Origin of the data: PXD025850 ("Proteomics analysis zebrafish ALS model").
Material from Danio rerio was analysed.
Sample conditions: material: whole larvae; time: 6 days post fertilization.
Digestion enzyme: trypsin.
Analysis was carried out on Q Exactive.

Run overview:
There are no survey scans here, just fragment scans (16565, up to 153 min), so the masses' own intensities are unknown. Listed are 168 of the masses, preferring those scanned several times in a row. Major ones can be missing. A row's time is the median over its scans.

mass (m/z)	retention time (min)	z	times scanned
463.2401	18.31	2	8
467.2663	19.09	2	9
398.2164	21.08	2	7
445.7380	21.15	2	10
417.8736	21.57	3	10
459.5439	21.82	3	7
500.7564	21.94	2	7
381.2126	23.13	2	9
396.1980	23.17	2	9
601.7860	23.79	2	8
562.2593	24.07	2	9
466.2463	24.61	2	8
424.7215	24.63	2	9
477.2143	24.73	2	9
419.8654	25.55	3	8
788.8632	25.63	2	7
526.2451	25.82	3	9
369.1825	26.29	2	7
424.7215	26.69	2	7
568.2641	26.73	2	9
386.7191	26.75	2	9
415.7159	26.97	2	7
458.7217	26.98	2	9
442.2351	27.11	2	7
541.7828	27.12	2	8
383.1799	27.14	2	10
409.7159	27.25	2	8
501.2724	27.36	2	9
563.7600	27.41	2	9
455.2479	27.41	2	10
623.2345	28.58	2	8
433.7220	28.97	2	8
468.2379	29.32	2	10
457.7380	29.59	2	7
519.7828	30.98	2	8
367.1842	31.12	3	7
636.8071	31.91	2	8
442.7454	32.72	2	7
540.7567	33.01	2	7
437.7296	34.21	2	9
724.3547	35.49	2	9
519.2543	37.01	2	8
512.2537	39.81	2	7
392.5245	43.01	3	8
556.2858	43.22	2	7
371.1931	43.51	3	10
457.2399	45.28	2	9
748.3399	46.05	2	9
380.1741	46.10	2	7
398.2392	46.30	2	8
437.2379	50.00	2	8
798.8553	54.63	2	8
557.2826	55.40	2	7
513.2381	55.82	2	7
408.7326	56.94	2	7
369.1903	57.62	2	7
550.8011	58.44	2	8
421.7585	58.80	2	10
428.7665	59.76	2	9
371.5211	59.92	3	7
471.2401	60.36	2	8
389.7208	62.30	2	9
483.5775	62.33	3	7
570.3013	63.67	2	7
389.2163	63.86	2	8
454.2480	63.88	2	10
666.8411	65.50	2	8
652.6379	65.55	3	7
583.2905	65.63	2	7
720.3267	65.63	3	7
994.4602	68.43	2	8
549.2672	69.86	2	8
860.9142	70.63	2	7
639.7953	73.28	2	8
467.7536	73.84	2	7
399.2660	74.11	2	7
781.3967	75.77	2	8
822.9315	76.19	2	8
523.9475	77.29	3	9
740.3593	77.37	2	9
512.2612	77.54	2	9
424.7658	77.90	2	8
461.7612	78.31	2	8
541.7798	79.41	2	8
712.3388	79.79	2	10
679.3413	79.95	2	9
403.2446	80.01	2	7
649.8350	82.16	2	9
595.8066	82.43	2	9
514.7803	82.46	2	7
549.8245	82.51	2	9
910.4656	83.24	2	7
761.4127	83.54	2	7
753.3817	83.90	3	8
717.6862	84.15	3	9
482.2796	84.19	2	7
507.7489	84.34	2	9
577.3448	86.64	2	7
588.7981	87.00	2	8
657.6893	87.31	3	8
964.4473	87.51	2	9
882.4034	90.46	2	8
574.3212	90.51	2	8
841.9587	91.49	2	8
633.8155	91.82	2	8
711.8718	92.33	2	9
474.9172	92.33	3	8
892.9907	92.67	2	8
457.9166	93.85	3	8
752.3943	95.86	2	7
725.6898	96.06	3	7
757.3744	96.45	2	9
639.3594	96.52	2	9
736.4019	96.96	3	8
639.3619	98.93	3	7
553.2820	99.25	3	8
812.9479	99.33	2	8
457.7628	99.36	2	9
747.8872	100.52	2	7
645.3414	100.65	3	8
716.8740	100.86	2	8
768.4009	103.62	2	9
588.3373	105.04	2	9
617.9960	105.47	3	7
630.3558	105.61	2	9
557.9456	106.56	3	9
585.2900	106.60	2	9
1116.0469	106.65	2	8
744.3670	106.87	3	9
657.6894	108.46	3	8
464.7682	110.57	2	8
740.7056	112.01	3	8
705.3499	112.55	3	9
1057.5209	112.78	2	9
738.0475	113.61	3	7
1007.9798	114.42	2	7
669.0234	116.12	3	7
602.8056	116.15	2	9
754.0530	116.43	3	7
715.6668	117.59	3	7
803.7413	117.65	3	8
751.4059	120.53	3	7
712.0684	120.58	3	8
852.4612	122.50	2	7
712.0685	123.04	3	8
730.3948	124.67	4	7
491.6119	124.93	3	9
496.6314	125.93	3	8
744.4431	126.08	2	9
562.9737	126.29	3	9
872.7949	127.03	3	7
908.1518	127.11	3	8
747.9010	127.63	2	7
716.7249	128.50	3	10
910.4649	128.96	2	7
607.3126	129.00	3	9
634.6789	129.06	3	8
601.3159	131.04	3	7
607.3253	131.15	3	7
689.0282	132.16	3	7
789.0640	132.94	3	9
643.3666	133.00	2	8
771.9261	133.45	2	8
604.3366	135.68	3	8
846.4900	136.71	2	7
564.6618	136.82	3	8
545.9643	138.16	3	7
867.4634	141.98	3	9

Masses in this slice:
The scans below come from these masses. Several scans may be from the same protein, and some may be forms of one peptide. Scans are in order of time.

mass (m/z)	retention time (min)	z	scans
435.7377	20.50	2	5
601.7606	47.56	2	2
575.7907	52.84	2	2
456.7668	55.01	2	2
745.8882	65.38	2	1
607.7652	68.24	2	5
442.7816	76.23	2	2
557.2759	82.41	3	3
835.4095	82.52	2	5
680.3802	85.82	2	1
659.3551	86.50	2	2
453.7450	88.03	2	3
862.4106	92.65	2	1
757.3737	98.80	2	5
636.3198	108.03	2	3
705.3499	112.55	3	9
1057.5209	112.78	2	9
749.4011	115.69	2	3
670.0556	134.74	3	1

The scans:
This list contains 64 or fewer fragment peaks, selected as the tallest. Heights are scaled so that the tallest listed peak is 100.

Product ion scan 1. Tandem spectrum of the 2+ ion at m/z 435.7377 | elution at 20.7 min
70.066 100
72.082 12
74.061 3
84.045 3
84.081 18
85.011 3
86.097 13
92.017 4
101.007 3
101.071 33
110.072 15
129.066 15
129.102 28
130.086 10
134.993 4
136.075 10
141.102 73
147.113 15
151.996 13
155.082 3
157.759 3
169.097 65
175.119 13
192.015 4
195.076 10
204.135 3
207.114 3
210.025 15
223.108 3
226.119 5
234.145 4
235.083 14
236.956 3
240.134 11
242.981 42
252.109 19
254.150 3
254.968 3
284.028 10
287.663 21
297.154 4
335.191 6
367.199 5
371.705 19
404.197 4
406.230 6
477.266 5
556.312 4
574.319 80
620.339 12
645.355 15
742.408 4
Proposed peptide: GAPAPAATSK (firm, 99%)
From: Beta-crystallin B1 (crybb1, Q6DGZ8)
Matched peaks: 70.066 (Imm-P), 574.319 (y6), 141.102 (int. AP-CO), 169.097 (int. AP), 101.071 (a2), 129.102 (y1-H2O), 287.663 (y6(2+)), 371.705 (y8(2+)), 84.081 (Imm-K-NH3), 147.113 (y1), 645.355 (y7), 129.066 (b2), 240.134 (int. APA), 130.086 (y1-NH3), 406.230 (y4), 335.191 (y3), 477.266 (y5), 226.119 (b3), 556.312 (y6-H2O), 742.408 (y8), 297.154 (b4), 234.145 (y2), 74.061 (Imm-T)

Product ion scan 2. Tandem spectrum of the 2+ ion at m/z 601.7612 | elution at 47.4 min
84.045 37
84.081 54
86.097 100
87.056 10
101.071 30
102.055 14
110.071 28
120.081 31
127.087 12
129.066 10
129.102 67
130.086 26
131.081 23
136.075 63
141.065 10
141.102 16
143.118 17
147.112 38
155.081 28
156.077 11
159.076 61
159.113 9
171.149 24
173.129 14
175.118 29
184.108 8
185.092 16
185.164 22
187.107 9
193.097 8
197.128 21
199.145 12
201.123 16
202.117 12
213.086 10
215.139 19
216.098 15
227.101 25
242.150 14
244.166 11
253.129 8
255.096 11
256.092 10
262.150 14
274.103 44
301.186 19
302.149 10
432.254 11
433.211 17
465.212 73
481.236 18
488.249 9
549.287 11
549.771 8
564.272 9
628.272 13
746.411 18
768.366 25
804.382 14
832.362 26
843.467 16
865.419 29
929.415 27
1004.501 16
Proposed peptide: TGDPGFM[Oxidation]GNYK (firm, 99%)
From: Beta-crystallin B1 (crybb1, Q6DGZ8)
Matched peaks: 465.212 (y8(2+)), 129.102 (y1-H2O), 136.075 (Imm-Y), 159.076 (b2), 84.081 (Imm-K-NH3), 274.103 (b3), 147.112 (y1), 120.081 (Imm-F), 865.419 (y8-CH4SO), 929.415 (y8), 130.086 (y1-NH3), 832.362 (y7), 768.366 (y7-CH4SO), 131.081 (a2), 481.236 (y4), 433.211 (y8-CH4SO(2+)), 628.272 (y5), 87.056 (Imm-N), 141.065 (b2-H2O), 256.092 (b3-H2O), 302.149 (int. PGF), 564.272 (y5-CH4SO)

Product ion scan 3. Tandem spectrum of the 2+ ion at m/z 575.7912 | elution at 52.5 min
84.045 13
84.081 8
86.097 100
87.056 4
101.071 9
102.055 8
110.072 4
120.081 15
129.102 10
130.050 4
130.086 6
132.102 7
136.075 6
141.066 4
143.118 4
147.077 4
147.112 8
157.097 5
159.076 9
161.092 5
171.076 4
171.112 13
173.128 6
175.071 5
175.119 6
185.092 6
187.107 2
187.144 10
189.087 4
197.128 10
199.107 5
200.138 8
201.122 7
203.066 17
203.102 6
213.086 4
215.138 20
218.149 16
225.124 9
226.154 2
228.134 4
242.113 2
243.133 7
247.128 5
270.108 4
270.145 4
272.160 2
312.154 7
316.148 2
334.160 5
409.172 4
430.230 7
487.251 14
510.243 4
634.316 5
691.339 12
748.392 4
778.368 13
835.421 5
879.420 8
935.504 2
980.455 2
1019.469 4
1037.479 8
Proposed peptide: IGTTSGFGPDAK (firm, 99%)
From: Phosphoribosylformylglycinamidine synthase (pfas, Q5TZ72)
Matched peaks: 86.097 (Imm-L/I), 218.149 (y2), 120.081 (Imm-F), 487.251 (y5), 171.112 (b2), 778.368 (y8), 691.339 (y7), 129.102 (y1-H2O), 159.076 (int. GT), 200.138 (y2-H2O), 1037.479 (y11), 147.112 (y1), 879.420 (y9), 84.081 (Imm-K-NH3), 201.122 (y2-NH3), 430.230 (y4), 130.086 (y1-NH3), 185.092 (int. PD-CO), 203.102 (int. TT), 161.092 (int. TS-CO), 634.316 (y6), 213.086 (int. PD), 141.066 (int. GT-H2O), 171.076 (int. TS-H2O), 270.108 (int. GPD), 189.087 (int. TS), 510.243 (y11-H2O(2+)), 143.118 (a2), 1019.469 (y11-H2O), 272.160 (b3), 316.148 (y3-NH3), 980.455 (y10)

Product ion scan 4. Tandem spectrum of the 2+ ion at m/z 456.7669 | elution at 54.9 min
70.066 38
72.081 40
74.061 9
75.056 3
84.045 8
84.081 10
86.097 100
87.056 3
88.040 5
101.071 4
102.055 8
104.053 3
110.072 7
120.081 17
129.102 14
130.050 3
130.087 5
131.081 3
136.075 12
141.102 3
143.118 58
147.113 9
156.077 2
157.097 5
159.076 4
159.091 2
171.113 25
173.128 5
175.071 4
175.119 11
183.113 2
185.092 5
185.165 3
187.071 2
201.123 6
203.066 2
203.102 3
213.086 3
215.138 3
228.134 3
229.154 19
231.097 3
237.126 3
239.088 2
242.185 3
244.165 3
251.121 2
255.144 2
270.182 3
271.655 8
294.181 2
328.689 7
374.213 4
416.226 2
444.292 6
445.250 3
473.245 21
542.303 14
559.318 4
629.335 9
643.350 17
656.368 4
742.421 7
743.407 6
Proposed peptide: GLLSPAAGAR (firm, 99%)
From: Phosphoribosylformylglycinamidine synthase (pfas, Q5TZ72)
Matched peaks: 86.097 (Imm-L/I), 143.118 (a2), 70.066 (Imm-P), 171.113 (b2), 542.303 (y6), 175.119 (y1), 629.335 (y7), 271.655 (y6(2+)), 742.421 (y8), 201.123 (int. LS), 157.097 (int. SP-CO), 185.092 (int. SP), 173.128 (int. LS-CO), 374.213 (y4), 445.250 (y5), 183.113 (int. LS-H2O)

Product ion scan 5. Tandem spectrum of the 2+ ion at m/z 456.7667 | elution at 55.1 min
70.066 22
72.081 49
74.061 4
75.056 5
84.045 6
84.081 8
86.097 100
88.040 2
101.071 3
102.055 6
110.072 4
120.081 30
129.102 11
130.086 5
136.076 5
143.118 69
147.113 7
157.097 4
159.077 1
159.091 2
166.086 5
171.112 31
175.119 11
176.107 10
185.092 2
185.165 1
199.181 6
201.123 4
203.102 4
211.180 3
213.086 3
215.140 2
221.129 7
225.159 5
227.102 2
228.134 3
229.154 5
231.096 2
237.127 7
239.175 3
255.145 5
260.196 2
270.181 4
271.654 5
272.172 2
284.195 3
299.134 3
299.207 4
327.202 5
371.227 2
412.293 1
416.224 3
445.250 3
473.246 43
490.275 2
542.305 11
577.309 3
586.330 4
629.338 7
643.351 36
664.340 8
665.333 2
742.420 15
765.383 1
The same precursor as scan 4 and at about the same time. Shared peaks include scan 4's b2, y1, y5, y6, y6(2+), y7 and y8.
Proposed peptide: GLLSPAAGAR (firm, 98%)
From: Phosphoribosylformylglycinamidine synthase (pfas, Q5TZ72)
Matched peaks: 86.097 (Imm-L/I), 143.118 (a2), 171.112 (b2), 70.066 (Imm-P), 742.420 (y8), 175.119 (y1), 542.305 (y6), 629.338 (y7), 271.654 (y6(2+)), 157.097 (int. SP-CO), 201.123 (int. LS), 445.250 (y5), 284.195 (b3), 185.092 (int. SP), 371.227 (b4)

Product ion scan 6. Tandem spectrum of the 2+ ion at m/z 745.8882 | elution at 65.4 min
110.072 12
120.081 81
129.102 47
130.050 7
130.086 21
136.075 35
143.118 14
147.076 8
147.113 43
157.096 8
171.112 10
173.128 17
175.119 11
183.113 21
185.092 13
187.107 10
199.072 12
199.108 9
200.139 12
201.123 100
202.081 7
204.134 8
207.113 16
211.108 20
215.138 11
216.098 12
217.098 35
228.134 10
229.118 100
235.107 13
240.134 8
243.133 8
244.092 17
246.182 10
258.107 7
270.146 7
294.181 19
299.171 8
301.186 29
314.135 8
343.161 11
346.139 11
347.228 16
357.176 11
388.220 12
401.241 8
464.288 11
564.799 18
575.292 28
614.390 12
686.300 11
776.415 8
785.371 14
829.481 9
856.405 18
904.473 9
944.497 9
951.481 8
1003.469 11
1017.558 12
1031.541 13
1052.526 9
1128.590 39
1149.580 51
Proposed peptide: EVIPTDKEDVAFK (firm, 99%)
From: Malate dehydrogenase (mdh1ab, A0AB13A3G5)
Matched peaks: 229.118 (b2), 201.123 (a2), 120.081 (Imm-F), 1149.580 (y10), 129.102 (y1-H2O), 147.113 (y1), 575.292 (y10(2+)), 130.086 (y1-NH3), 211.108 (b2-H2O), 294.181 (y2), 143.118 (int. VA-CO), 464.288 (y4), 686.300 (int. PTDKED), 171.112 (int. VA), 199.108 (int. PT), 1052.526 (y9), 314.135 (int. PTD), 951.481 (y8)

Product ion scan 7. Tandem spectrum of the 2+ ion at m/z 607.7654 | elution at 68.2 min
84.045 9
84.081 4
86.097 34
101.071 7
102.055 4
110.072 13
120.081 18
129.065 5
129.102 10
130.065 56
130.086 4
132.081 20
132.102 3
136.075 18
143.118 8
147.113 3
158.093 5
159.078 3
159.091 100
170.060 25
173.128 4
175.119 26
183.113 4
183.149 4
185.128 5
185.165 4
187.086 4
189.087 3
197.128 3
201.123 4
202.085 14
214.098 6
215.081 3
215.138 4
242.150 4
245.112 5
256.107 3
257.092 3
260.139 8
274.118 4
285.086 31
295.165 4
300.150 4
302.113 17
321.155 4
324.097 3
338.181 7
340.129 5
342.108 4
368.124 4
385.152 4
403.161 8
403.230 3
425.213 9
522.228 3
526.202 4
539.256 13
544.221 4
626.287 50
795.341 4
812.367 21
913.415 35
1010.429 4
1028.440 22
Proposed peptide: WDTWSNSYR (firm, 99%)
From: Beta-crystallin B1 (crybb1, Q6DGZ8)
Matched peaks: 159.091 (Imm-W), 626.287 (y5), 913.415 (y7), 175.119 (y1), 1028.440 (y8), 812.367 (y6), 136.075 (Imm-Y), 302.113 (b2), 539.256 (y4), 425.213 (y3), 403.161 (b3), 338.181 (y2), 158.093 (y1-NH3), 1010.429 (y8-H2O), 321.155 (y2-NH3), 274.118 (a2), 795.341 (y6-NH3), 385.152 (b3-H2O), 522.228 (y4-NH3)

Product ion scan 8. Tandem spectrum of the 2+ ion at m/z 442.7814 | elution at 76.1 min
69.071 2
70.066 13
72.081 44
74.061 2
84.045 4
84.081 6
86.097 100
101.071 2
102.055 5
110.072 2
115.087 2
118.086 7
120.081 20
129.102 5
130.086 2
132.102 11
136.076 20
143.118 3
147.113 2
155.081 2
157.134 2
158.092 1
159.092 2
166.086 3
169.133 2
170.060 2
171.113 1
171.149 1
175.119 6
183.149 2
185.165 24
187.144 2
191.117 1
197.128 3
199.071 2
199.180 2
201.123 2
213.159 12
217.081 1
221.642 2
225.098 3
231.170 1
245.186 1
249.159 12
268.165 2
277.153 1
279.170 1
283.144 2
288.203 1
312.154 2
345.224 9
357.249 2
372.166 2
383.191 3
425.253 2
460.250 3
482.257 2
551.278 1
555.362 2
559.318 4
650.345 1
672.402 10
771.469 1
Proposed peptide: IVLVDGLR (firm, 99%)
From: Phosphoribosylformylglycinamidine synthase (pfas, Q5TZ72)
Matched peaks: 86.097 (Imm-L/I), 72.081 (Imm-V), 185.165 (a2), 213.159 (b2), 672.402 (y6), 345.224 (y3), 175.119 (y1), 559.318 (y5), 460.250 (y4), 143.118 (int. GL-CO), 771.469 (y7), 288.203 (y2), 158.092 (y1-NH3), 171.113 (int. GL)

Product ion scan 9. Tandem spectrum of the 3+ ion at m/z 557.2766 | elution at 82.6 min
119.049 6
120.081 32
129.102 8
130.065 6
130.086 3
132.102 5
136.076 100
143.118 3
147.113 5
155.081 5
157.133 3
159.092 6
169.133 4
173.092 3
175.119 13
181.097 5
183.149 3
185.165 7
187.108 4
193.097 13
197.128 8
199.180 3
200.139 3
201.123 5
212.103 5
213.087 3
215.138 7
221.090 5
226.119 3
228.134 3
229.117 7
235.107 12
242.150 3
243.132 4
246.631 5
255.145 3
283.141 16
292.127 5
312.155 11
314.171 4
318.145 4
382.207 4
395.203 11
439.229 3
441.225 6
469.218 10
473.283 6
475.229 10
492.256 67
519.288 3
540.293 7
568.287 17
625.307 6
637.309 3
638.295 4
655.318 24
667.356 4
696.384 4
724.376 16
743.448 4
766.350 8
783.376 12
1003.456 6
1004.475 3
Proposed peptide: VPGGAWVGYQYPGYR (firm, 99%)
From: Beta-crystallin B1 (crybb1, Q6DGZ8)
Matched peaks: 136.076 (Imm-Y), 492.256 (y4), 655.318 (y5), 568.287 (b6), 724.376 (b8), 283.141 (int. PGGA), 193.097 (int. GY-CO), 175.119 (y1), 783.376 (y6), 395.203 (y3), 475.229 (y4-NH3), 469.218 (int. PGGAW), 197.128 (b2), 766.350 (y6-NH3), 540.293 (a6), 1003.456 (y8), 159.092 (Imm-W), 246.631 (y4(2+)), 212.103 (int. PGG), 221.090 (int. GY), 292.127 (int. YQ), 155.081 (int. PG), 169.133 (a2), 382.207 (b5), 667.356 (b7), 696.384 (a8), 318.145 (int. YPG), 638.295 (y5-NH3)

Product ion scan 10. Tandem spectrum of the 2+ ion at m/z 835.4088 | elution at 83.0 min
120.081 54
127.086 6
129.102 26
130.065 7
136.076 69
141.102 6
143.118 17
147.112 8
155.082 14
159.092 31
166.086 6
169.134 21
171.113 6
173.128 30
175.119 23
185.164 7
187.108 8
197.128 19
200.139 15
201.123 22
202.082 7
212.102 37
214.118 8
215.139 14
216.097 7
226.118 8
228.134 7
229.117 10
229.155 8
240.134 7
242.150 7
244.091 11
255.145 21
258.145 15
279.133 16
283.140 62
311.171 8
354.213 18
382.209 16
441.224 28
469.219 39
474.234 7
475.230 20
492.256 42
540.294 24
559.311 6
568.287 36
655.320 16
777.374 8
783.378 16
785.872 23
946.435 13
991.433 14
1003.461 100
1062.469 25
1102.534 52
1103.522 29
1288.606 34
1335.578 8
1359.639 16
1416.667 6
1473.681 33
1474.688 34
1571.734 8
The same neutral mass as scan 9, in a different charge state and at about the same time. The peaks in common include scan 9's b2, b5, b6, y1, y4, y5, y6 and y8.
Proposed peptide: VPGGAWVGYQYPGYR (firm, 99%)
From: Beta-crystallin B1 (crybb1, Q6DGZ8)
Matched peaks: 1003.461 (y8), 136.076 (Imm-Y), 283.140 (int. PGGA), 1102.534 (y9), 492.256 (y4), 469.219 (int. PGGAW), 212.102 (int. PGG), 568.287 (b6), 1288.606 (y10), 1474.688 (y13 13C), 1473.681 (y13), 159.092 (Imm-W), 540.294 (a6), 175.119 (y1), 785.872 (y14(2+)), 169.134 (a2), 475.230 (y4-NH3), 197.128 (b2), 354.213 (a5), 655.320 (y5), 382.209 (b5), 783.378 (y6), 1359.639 (y11), 155.082 (int. PG), 946.435 (y7), 311.171 (b4), 127.086 (int. PG-CO), 1416.667 (y12)

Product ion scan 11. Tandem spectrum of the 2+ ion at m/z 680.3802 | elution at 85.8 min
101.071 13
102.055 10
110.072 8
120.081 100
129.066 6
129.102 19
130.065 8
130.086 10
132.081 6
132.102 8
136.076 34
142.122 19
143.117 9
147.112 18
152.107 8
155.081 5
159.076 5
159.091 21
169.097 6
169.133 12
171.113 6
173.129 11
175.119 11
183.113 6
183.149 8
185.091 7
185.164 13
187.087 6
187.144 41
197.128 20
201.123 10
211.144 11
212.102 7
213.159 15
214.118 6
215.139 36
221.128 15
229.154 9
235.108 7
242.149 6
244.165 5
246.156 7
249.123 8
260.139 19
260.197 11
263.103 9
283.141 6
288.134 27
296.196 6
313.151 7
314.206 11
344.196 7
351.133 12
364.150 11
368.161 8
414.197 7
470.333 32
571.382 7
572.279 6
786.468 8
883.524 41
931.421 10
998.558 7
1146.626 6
Proposed peptide: LTFDPSQTPIIK (firm, 99%)
From: Phosphoribosylformylglycinamidine synthase (pfas, Q5TZ72)
Matched peaks: 120.081 (Imm-F), 187.144 (a2), 883.524 (y8), 215.139 (b2), 470.333 (y4), 197.128 (b2-H2O), 129.102 (y1-H2O), 147.112 (y1), 101.071 (Imm-Q), 364.150 (int. TFD), 260.197 (y2), 130.086 (y1-NH3), 786.468 (y7), 414.197 (int. PSQT), 571.382 (y5), 998.558 (y9), 313.151 (int. PSQ), 344.196 (b3-H2O)

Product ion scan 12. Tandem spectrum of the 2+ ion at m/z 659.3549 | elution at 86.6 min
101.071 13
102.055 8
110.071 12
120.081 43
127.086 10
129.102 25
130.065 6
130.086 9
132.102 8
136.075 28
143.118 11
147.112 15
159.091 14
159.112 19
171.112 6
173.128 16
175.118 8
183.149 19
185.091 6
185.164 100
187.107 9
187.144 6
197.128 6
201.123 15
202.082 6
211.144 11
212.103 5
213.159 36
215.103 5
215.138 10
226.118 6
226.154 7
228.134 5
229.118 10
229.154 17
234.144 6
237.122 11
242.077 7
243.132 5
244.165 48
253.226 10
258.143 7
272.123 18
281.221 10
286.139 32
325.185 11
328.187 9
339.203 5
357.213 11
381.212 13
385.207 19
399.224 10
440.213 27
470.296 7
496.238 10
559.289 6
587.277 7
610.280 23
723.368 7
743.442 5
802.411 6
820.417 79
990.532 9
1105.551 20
Proposed peptide: IVDGLPINDFSK (firm, 99%)
From: Malate dehydrogenase (mdh1ab, A0AB13A3G5)
Matched peaks: 185.164 (a2), 820.417 (y7), 120.081 (Imm-F), 213.159 (b2), 286.139 (int. DGL), 440.213 (int. PIND), 129.102 (y1-H2O), 610.280 (y5), 1105.551 (y10), 385.207 (b4), 183.149 (int. LP-CO), 272.123 (int. VDG), 147.112 (y1), 381.212 (y3), 325.185 (int. PIN), 357.213 (a4), 211.144 (int. LP), 143.118 (int. GL-CO), 496.238 (y4), 990.532 (y9), 328.187 (b3), 130.086 (y1-NH3), 187.107 (int. VD-CO), 723.368 (y6), 587.277 (int. PINDF), 802.411 (y7-H2O), 234.144 (y2), 171.112 (int. GL), 215.103 (int. VD), 228.134 (int. IN)

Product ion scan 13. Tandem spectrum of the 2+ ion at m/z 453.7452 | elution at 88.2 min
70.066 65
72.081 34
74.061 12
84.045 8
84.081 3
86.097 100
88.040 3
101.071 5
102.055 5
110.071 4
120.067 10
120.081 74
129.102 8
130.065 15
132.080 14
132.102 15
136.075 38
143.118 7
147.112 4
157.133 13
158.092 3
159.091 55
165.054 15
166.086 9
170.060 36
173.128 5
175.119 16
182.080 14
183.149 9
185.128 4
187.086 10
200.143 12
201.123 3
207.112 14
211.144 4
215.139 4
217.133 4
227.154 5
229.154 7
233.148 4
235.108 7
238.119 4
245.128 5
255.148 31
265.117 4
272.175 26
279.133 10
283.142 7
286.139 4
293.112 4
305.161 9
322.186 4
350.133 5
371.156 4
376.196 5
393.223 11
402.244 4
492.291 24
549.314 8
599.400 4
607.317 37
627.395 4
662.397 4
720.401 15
Proposed peptide: WLDVAFR (firm, 99%)
From: Heterogeneous nuclear ribonucleoprotein U-like 1 (hnrnpul1, Q6NUT5)
Matched peaks: 86.097 (Imm-L/I), 120.081 (Imm-F), 159.091 (Imm-W), 607.317 (y5), 72.081 (Imm-V), 272.175 (a2), 492.291 (y4), 175.119 (y1), 720.401 (y6), 393.223 (y3), 305.161 (y2-NH3), 376.196 (y3-NH3), 322.186 (y2), 286.139 (int. DVA), 158.092 (y1-NH3), 88.040 (Imm-D)

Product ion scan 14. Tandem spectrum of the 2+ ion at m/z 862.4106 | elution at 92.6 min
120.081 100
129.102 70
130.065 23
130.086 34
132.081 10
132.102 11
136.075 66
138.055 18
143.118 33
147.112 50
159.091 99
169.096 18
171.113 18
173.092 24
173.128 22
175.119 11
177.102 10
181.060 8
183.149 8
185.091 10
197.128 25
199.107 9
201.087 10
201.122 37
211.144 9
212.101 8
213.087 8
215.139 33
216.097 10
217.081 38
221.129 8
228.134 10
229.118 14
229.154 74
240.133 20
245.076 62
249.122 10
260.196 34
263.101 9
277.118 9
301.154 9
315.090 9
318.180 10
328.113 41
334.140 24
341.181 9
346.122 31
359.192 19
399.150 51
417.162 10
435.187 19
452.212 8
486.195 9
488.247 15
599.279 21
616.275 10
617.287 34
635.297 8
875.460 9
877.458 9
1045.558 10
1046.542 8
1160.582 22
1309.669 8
Proposed peptide: DETAFDAVKDDAWLK (firm, 99%)
From: Malate dehydrogenase (mdh1ab, A0AB13A3G5)
Matched peaks: 120.081 (Imm-F), 159.091 (Imm-W), 129.102 (y1-H2O), 245.076 (b2), 399.150 (b4-H2O), 147.112 (y1), 328.113 (b3-H2O), 217.081 (a2), 260.196 (y2), 130.086 (y1-NH3), 346.122 (b3), 334.140 (int. AFD), 1160.582 (y10), 435.187 (int. TAFD), 1045.558 (y9), 417.162 (b4), 875.460 (y7)

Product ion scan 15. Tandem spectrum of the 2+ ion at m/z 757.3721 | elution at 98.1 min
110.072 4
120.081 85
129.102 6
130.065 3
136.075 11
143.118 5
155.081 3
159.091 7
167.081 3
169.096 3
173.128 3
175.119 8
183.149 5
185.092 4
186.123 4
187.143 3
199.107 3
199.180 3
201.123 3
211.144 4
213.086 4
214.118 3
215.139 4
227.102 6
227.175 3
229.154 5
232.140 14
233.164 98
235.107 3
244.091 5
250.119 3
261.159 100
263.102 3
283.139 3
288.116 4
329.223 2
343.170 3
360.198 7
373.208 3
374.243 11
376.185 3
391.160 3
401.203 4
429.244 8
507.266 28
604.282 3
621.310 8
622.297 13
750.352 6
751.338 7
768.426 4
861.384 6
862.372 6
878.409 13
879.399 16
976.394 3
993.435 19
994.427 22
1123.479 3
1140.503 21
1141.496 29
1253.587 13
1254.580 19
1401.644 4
Proposed peptide: IFLFDQENFQGR (firm, 99%)
From: Beta-crystallin B1 (crybb1, Q6DGZ8)
Matched peaks: 261.159 (b2), 233.164 (a2), 120.081 (Imm-F), 507.266 (y4), 1140.503 (y9), 1254.580 (y10 13C), 993.435 (y8), 232.140 (y2), 878.409 (y7), 1253.587 (y10), 374.243 (b3), 175.119 (y1), 621.310 (y5), 360.198 (y3), 750.352 (y6), 861.384 (y7-NH3), 244.091 (int. DQ), 604.282 (y5-NH3), 376.185 (int. LFD), 1123.479 (y9-NH3), 263.102 (int. FD), 391.160 (int. FDQ), 235.107 (int. FD-CO), 343.170 (y3-NH3)

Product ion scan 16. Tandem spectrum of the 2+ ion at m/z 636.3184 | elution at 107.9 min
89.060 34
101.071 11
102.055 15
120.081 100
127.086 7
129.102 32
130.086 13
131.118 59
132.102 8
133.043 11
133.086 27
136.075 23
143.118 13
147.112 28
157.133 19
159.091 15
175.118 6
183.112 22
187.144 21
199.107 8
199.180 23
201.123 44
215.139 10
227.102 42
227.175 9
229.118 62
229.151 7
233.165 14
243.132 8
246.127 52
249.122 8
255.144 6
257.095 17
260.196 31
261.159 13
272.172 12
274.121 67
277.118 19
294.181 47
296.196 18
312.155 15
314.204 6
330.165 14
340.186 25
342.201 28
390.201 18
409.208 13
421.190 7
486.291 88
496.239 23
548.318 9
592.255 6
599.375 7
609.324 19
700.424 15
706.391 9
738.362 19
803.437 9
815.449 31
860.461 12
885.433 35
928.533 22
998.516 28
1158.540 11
Proposed peptide: IC[Carbamidomethyl]LFELSDFK (firm, 99%)
From: Beta-crystallin B1 (crybb1, Q6DGZ8)
Matched peaks: 120.081 (Imm-F), 274.121 (b2), 246.127 (a2), 294.181 (y2), 885.433 (y7), 129.102 (y1-H2O), 998.516 (y8), 147.112 (y1), 496.239 (y4), 609.324 (y5), 738.362 (y6), 390.201 (int. LFE), 312.155 (int. ELS-H2O), 102.055 (Imm-E), 330.165 (int. ELS), 130.086 (y1-NH3), 409.208 (y3), 133.043 (Imm-C(cam)), 1158.540 (y9), 421.190 (int. C[Carbamidomethyl]LF)
Apparently also in the isolation window: LDILDTLPEIK, 2+, precursor 635.37. Ions: 229.118 (b2), 260.196 (y2), 342.201 (b3), 486.291 (y4), 599.375 (y5), 700.424 (y6), 815.449 (y7), 928.533 (y8)

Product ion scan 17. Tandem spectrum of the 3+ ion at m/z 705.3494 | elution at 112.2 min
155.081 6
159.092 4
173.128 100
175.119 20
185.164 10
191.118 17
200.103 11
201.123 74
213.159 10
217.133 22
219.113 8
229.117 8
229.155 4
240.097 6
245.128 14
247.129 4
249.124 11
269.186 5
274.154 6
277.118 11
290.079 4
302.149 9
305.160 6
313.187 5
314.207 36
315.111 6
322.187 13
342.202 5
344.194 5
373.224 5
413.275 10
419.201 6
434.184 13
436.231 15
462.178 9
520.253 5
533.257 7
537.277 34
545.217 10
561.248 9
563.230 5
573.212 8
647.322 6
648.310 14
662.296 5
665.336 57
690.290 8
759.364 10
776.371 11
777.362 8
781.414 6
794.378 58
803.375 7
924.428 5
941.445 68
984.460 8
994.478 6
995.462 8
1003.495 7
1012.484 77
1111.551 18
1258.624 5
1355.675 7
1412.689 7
Proposed peptide: SIIVEC[Carbamidomethyl]GPFVAFEQTNFR (firm, 99%)
From: Beta-crystallin B1 (crybb1, Q6DGZ8)
Matched peaks: 173.128 (a2), 1012.484 (y8), 201.123 (b2), 941.445 (y7), 794.378 (y6), 665.336 (y5), 314.207 (b3), 537.277 (y4), 217.133 (int. PF-CO), 175.119 (y1), 1111.551 (y9), 191.118 (int. AF-CO), 436.231 (y3), 245.128 (int. PF), 648.310 (y5-NH3), 322.187 (y2), 249.124 (int. FE-CO), 776.371 (y6-H2O), 277.118 (int. FE), 213.159 (int. IV), 185.164 (int. IV-CO), 413.275 (b4), 759.364 (b7), 302.149 (int. GPF), 462.178 (int. C[Carbamidomethyl]GPF), 995.462 (y8-NH3), 219.113 (int. AF), 229.117 (int. VE), 1412.689 (y12), 1003.495 (b9), 1355.675 (y11), 994.478 (y8-H2O), 647.322 (y5-H2O), 315.111 (int. C[Carbamidomethyl]GP), 155.081 (int. GP), 305.160 (y2-NH3), 419.201 (y3-NH3), 924.428 (y7-NH3), 1258.624 (y10), 344.194 (int. PFV), 342.202 (int. IVE), 520.253 (y4-NH3), 290.079 (int. EC[Carbamidomethyl])

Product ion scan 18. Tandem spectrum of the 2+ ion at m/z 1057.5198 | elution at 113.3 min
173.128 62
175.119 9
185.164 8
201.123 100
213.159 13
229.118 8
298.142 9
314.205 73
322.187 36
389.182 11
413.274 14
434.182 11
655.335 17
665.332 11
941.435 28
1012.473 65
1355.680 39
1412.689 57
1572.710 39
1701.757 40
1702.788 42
The same neutral mass as scan 17, at another charge. Shared peaks include scan 17's b4, y1, y2, y5, y7, y8, y11 and y12.
Proposed peptide: SIIVEC[Carbamidomethyl]GPFVAFEQTNFR (firm, 99%)
From: Beta-crystallin B1 (crybb1, Q6DGZ8)
Matched peaks: 201.123 (b2), 314.205 (b3), 1012.473 (y8), 173.128 (a2), 1412.689 (y12), 1701.757 (y14), 1572.710 (y13), 1355.680 (y11), 322.187 (y2), 941.435 (y7), 413.274 (b4), 213.159 (int. IV), 665.332 (y5), 175.119 (y1), 185.164 (int. IV-CO), 229.118 (int. VE)

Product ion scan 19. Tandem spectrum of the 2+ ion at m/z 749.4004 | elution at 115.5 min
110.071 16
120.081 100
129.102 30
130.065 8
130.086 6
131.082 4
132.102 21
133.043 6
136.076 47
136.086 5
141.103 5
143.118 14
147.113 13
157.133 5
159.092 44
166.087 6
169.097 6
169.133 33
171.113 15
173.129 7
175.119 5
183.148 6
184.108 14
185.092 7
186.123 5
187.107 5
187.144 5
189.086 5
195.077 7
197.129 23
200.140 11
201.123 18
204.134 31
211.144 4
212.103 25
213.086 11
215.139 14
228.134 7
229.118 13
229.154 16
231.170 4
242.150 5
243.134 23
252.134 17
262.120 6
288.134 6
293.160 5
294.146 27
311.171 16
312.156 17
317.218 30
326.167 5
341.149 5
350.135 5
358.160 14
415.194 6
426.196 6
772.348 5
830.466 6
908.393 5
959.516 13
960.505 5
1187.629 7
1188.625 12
Proposed peptide: NPVDLELDWVLGK (firm, 99%)
From: Phosphoribosylformylglycinamidine synthase (pfas, Q5TZ72)
Matched peaks: 159.092 (Imm-W), 204.134 (y2), 129.102 (y1-H2O), 317.218 (y3), 294.146 (b3-NH3), 212.103 (b2), 312.156 (int. PVD), 311.171 (b3), 184.108 (a2), 358.160 (int. DLE), 147.113 (y1), 959.516 (y8), 195.077 (b2-NH3), 1187.629 (y10), 415.194 (int. LDW), 426.196 (b4), 130.086 (y1-NH3), 293.160 (b3-H2O), 186.123 (y2-H2O), 187.107 (y2-NH3)

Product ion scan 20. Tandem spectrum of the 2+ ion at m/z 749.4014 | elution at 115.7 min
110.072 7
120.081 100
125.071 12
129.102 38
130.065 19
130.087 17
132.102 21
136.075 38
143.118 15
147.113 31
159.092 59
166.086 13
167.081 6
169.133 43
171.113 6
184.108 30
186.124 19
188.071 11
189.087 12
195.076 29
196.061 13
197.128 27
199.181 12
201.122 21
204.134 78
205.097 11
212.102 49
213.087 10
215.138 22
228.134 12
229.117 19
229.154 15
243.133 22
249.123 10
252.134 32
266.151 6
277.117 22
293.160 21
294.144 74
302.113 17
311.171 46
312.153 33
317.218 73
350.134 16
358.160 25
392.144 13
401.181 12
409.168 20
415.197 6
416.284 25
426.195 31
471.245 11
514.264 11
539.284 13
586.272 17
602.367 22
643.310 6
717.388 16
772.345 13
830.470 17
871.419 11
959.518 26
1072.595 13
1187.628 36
Same precursor as scan 19 and at about the same time. Recurring here: that scan's b2, b3, b4, y1, y2, y3, y8 and y10.
Proposed peptide: NPVDLELDWVLGK (firm, 99%)
From: Phosphoribosylformylglycinamidine synthase (pfas, Q5TZ72)
Matched peaks: 204.134 (y2), 294.144 (b3-NH3), 317.218 (y3), 159.092 (Imm-W), 212.102 (b2), 311.171 (b3), 169.133 (int. PV-CO), 129.102 (y1-H2O), 1187.628 (y10), 312.153 (int. PVD), 147.113 (y1), 426.195 (b4), 184.108 (a2), 195.076 (b2-NH3), 197.128 (int. PV), 959.518 (y8), 358.160 (int. DLE), 416.284 (y4), 602.367 (y5), 215.138 (int. LE-CO), 243.133 (int. LE), 201.122 (int. DL-CO), 293.160 (b3-H2O), 409.168 (b4-NH3), 229.117 (int. DL), 186.124 (y2-H2O), 302.113 (int. DW), 830.470 (y7), 130.087 (y1-NH3), 717.388 (y6), 143.118 (int. LG-CO), 539.284 (b5), 1072.595 (y9), 401.181 (int. DWV), 514.264 (int. LDWV), 471.245 (int. DLEL), 415.197 (int. LDW), 171.113 (int. LG)

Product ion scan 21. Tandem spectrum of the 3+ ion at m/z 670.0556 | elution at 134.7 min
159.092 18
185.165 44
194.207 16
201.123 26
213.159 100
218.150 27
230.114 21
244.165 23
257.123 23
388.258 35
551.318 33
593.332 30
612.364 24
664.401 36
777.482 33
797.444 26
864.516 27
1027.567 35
Proposed peptide: VLVTGAAGQIAYSLLYGIAK (firm, 99%)
From: Malate dehydrogenase (mdh1ab, A0AB13A3G5)
Matched peaks: 213.159 (b2), 185.165 (a2), 664.401 (y6), 388.258 (y4), 1027.567 (y9), 551.318 (y5), 777.482 (y7), 218.150 (y2), 864.516 (y8), 201.123 (y2-NH3), 797.444 (b9), 612.364 (b7), 257.123 (int. AGQ), 230.114 (int. TGA)

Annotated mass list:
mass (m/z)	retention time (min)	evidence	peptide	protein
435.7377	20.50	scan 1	GAPAPAATSK	crybb1
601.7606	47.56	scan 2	TGDPGFM[Oxidation]GNYK	crybb1
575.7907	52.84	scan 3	IGTTSGFGPDAK	pfas
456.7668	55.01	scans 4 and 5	GLLSPAAGAR	pfas
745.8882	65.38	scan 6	EVIPTDKEDVAFK	mdh1ab
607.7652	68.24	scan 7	WDTWSNSYR	crybb1
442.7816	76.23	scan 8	IVLVDGLR	pfas
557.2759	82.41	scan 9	VPGGAWVGYQYPGYR	crybb1
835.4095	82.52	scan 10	VPGGAWVGYQYPGYR	crybb1
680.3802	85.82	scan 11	LTFDPSQTPIIK	pfas
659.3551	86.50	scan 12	IVDGLPINDFSK	mdh1ab
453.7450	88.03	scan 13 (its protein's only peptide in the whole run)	WLDVAFR	hnrnpul1 (rests on one peptide)
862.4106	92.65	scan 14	DETAFDAVKDDAWLK	mdh1ab
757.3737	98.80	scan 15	IFLFDQENFQGR	crybb1
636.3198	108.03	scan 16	IC[Carbamidomethyl]LFELSDFK	crybb1
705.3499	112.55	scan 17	SIIVEC[Carbamidomethyl]GPFVAFEQTNFR	crybb1
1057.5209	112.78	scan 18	SIIVEC[Carbamidomethyl]GPFVAFEQTNFR	crybb1
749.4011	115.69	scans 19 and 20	NPVDLELDWVLGK	pfas
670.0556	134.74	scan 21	VLVTGAAGQIAYSLLYGIAK	mdh1ab

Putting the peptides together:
- Scans 1, 2, 7, 9, 10, 15, 16, 17 and 18: 7 peptides of Beta-crystallin B1 (crybb1, Q6DGZ8). These scans cover residues 19-28, 32-54, 75-92, 106-114, 133-142 and 170-184 of its 232 residues.
- Scans 3, 4, 5, 8, 11, 19 and 20: 5 peptides of Phosphoribosylformylglycinamidine synthase (pfas, Q5TZ72). These scans cover residues 594-601, 612-624, 721-730, 967-978 and 1034-1045 of its 1314 residues.
- Scans 6, 12, 14 and 21: 4 peptides of Malate dehydrogenase (mdh1ab, A0AB13A3G5). These scans cover residues 7-26, 67-79, 206-220 and 299-310 of its 354 residues.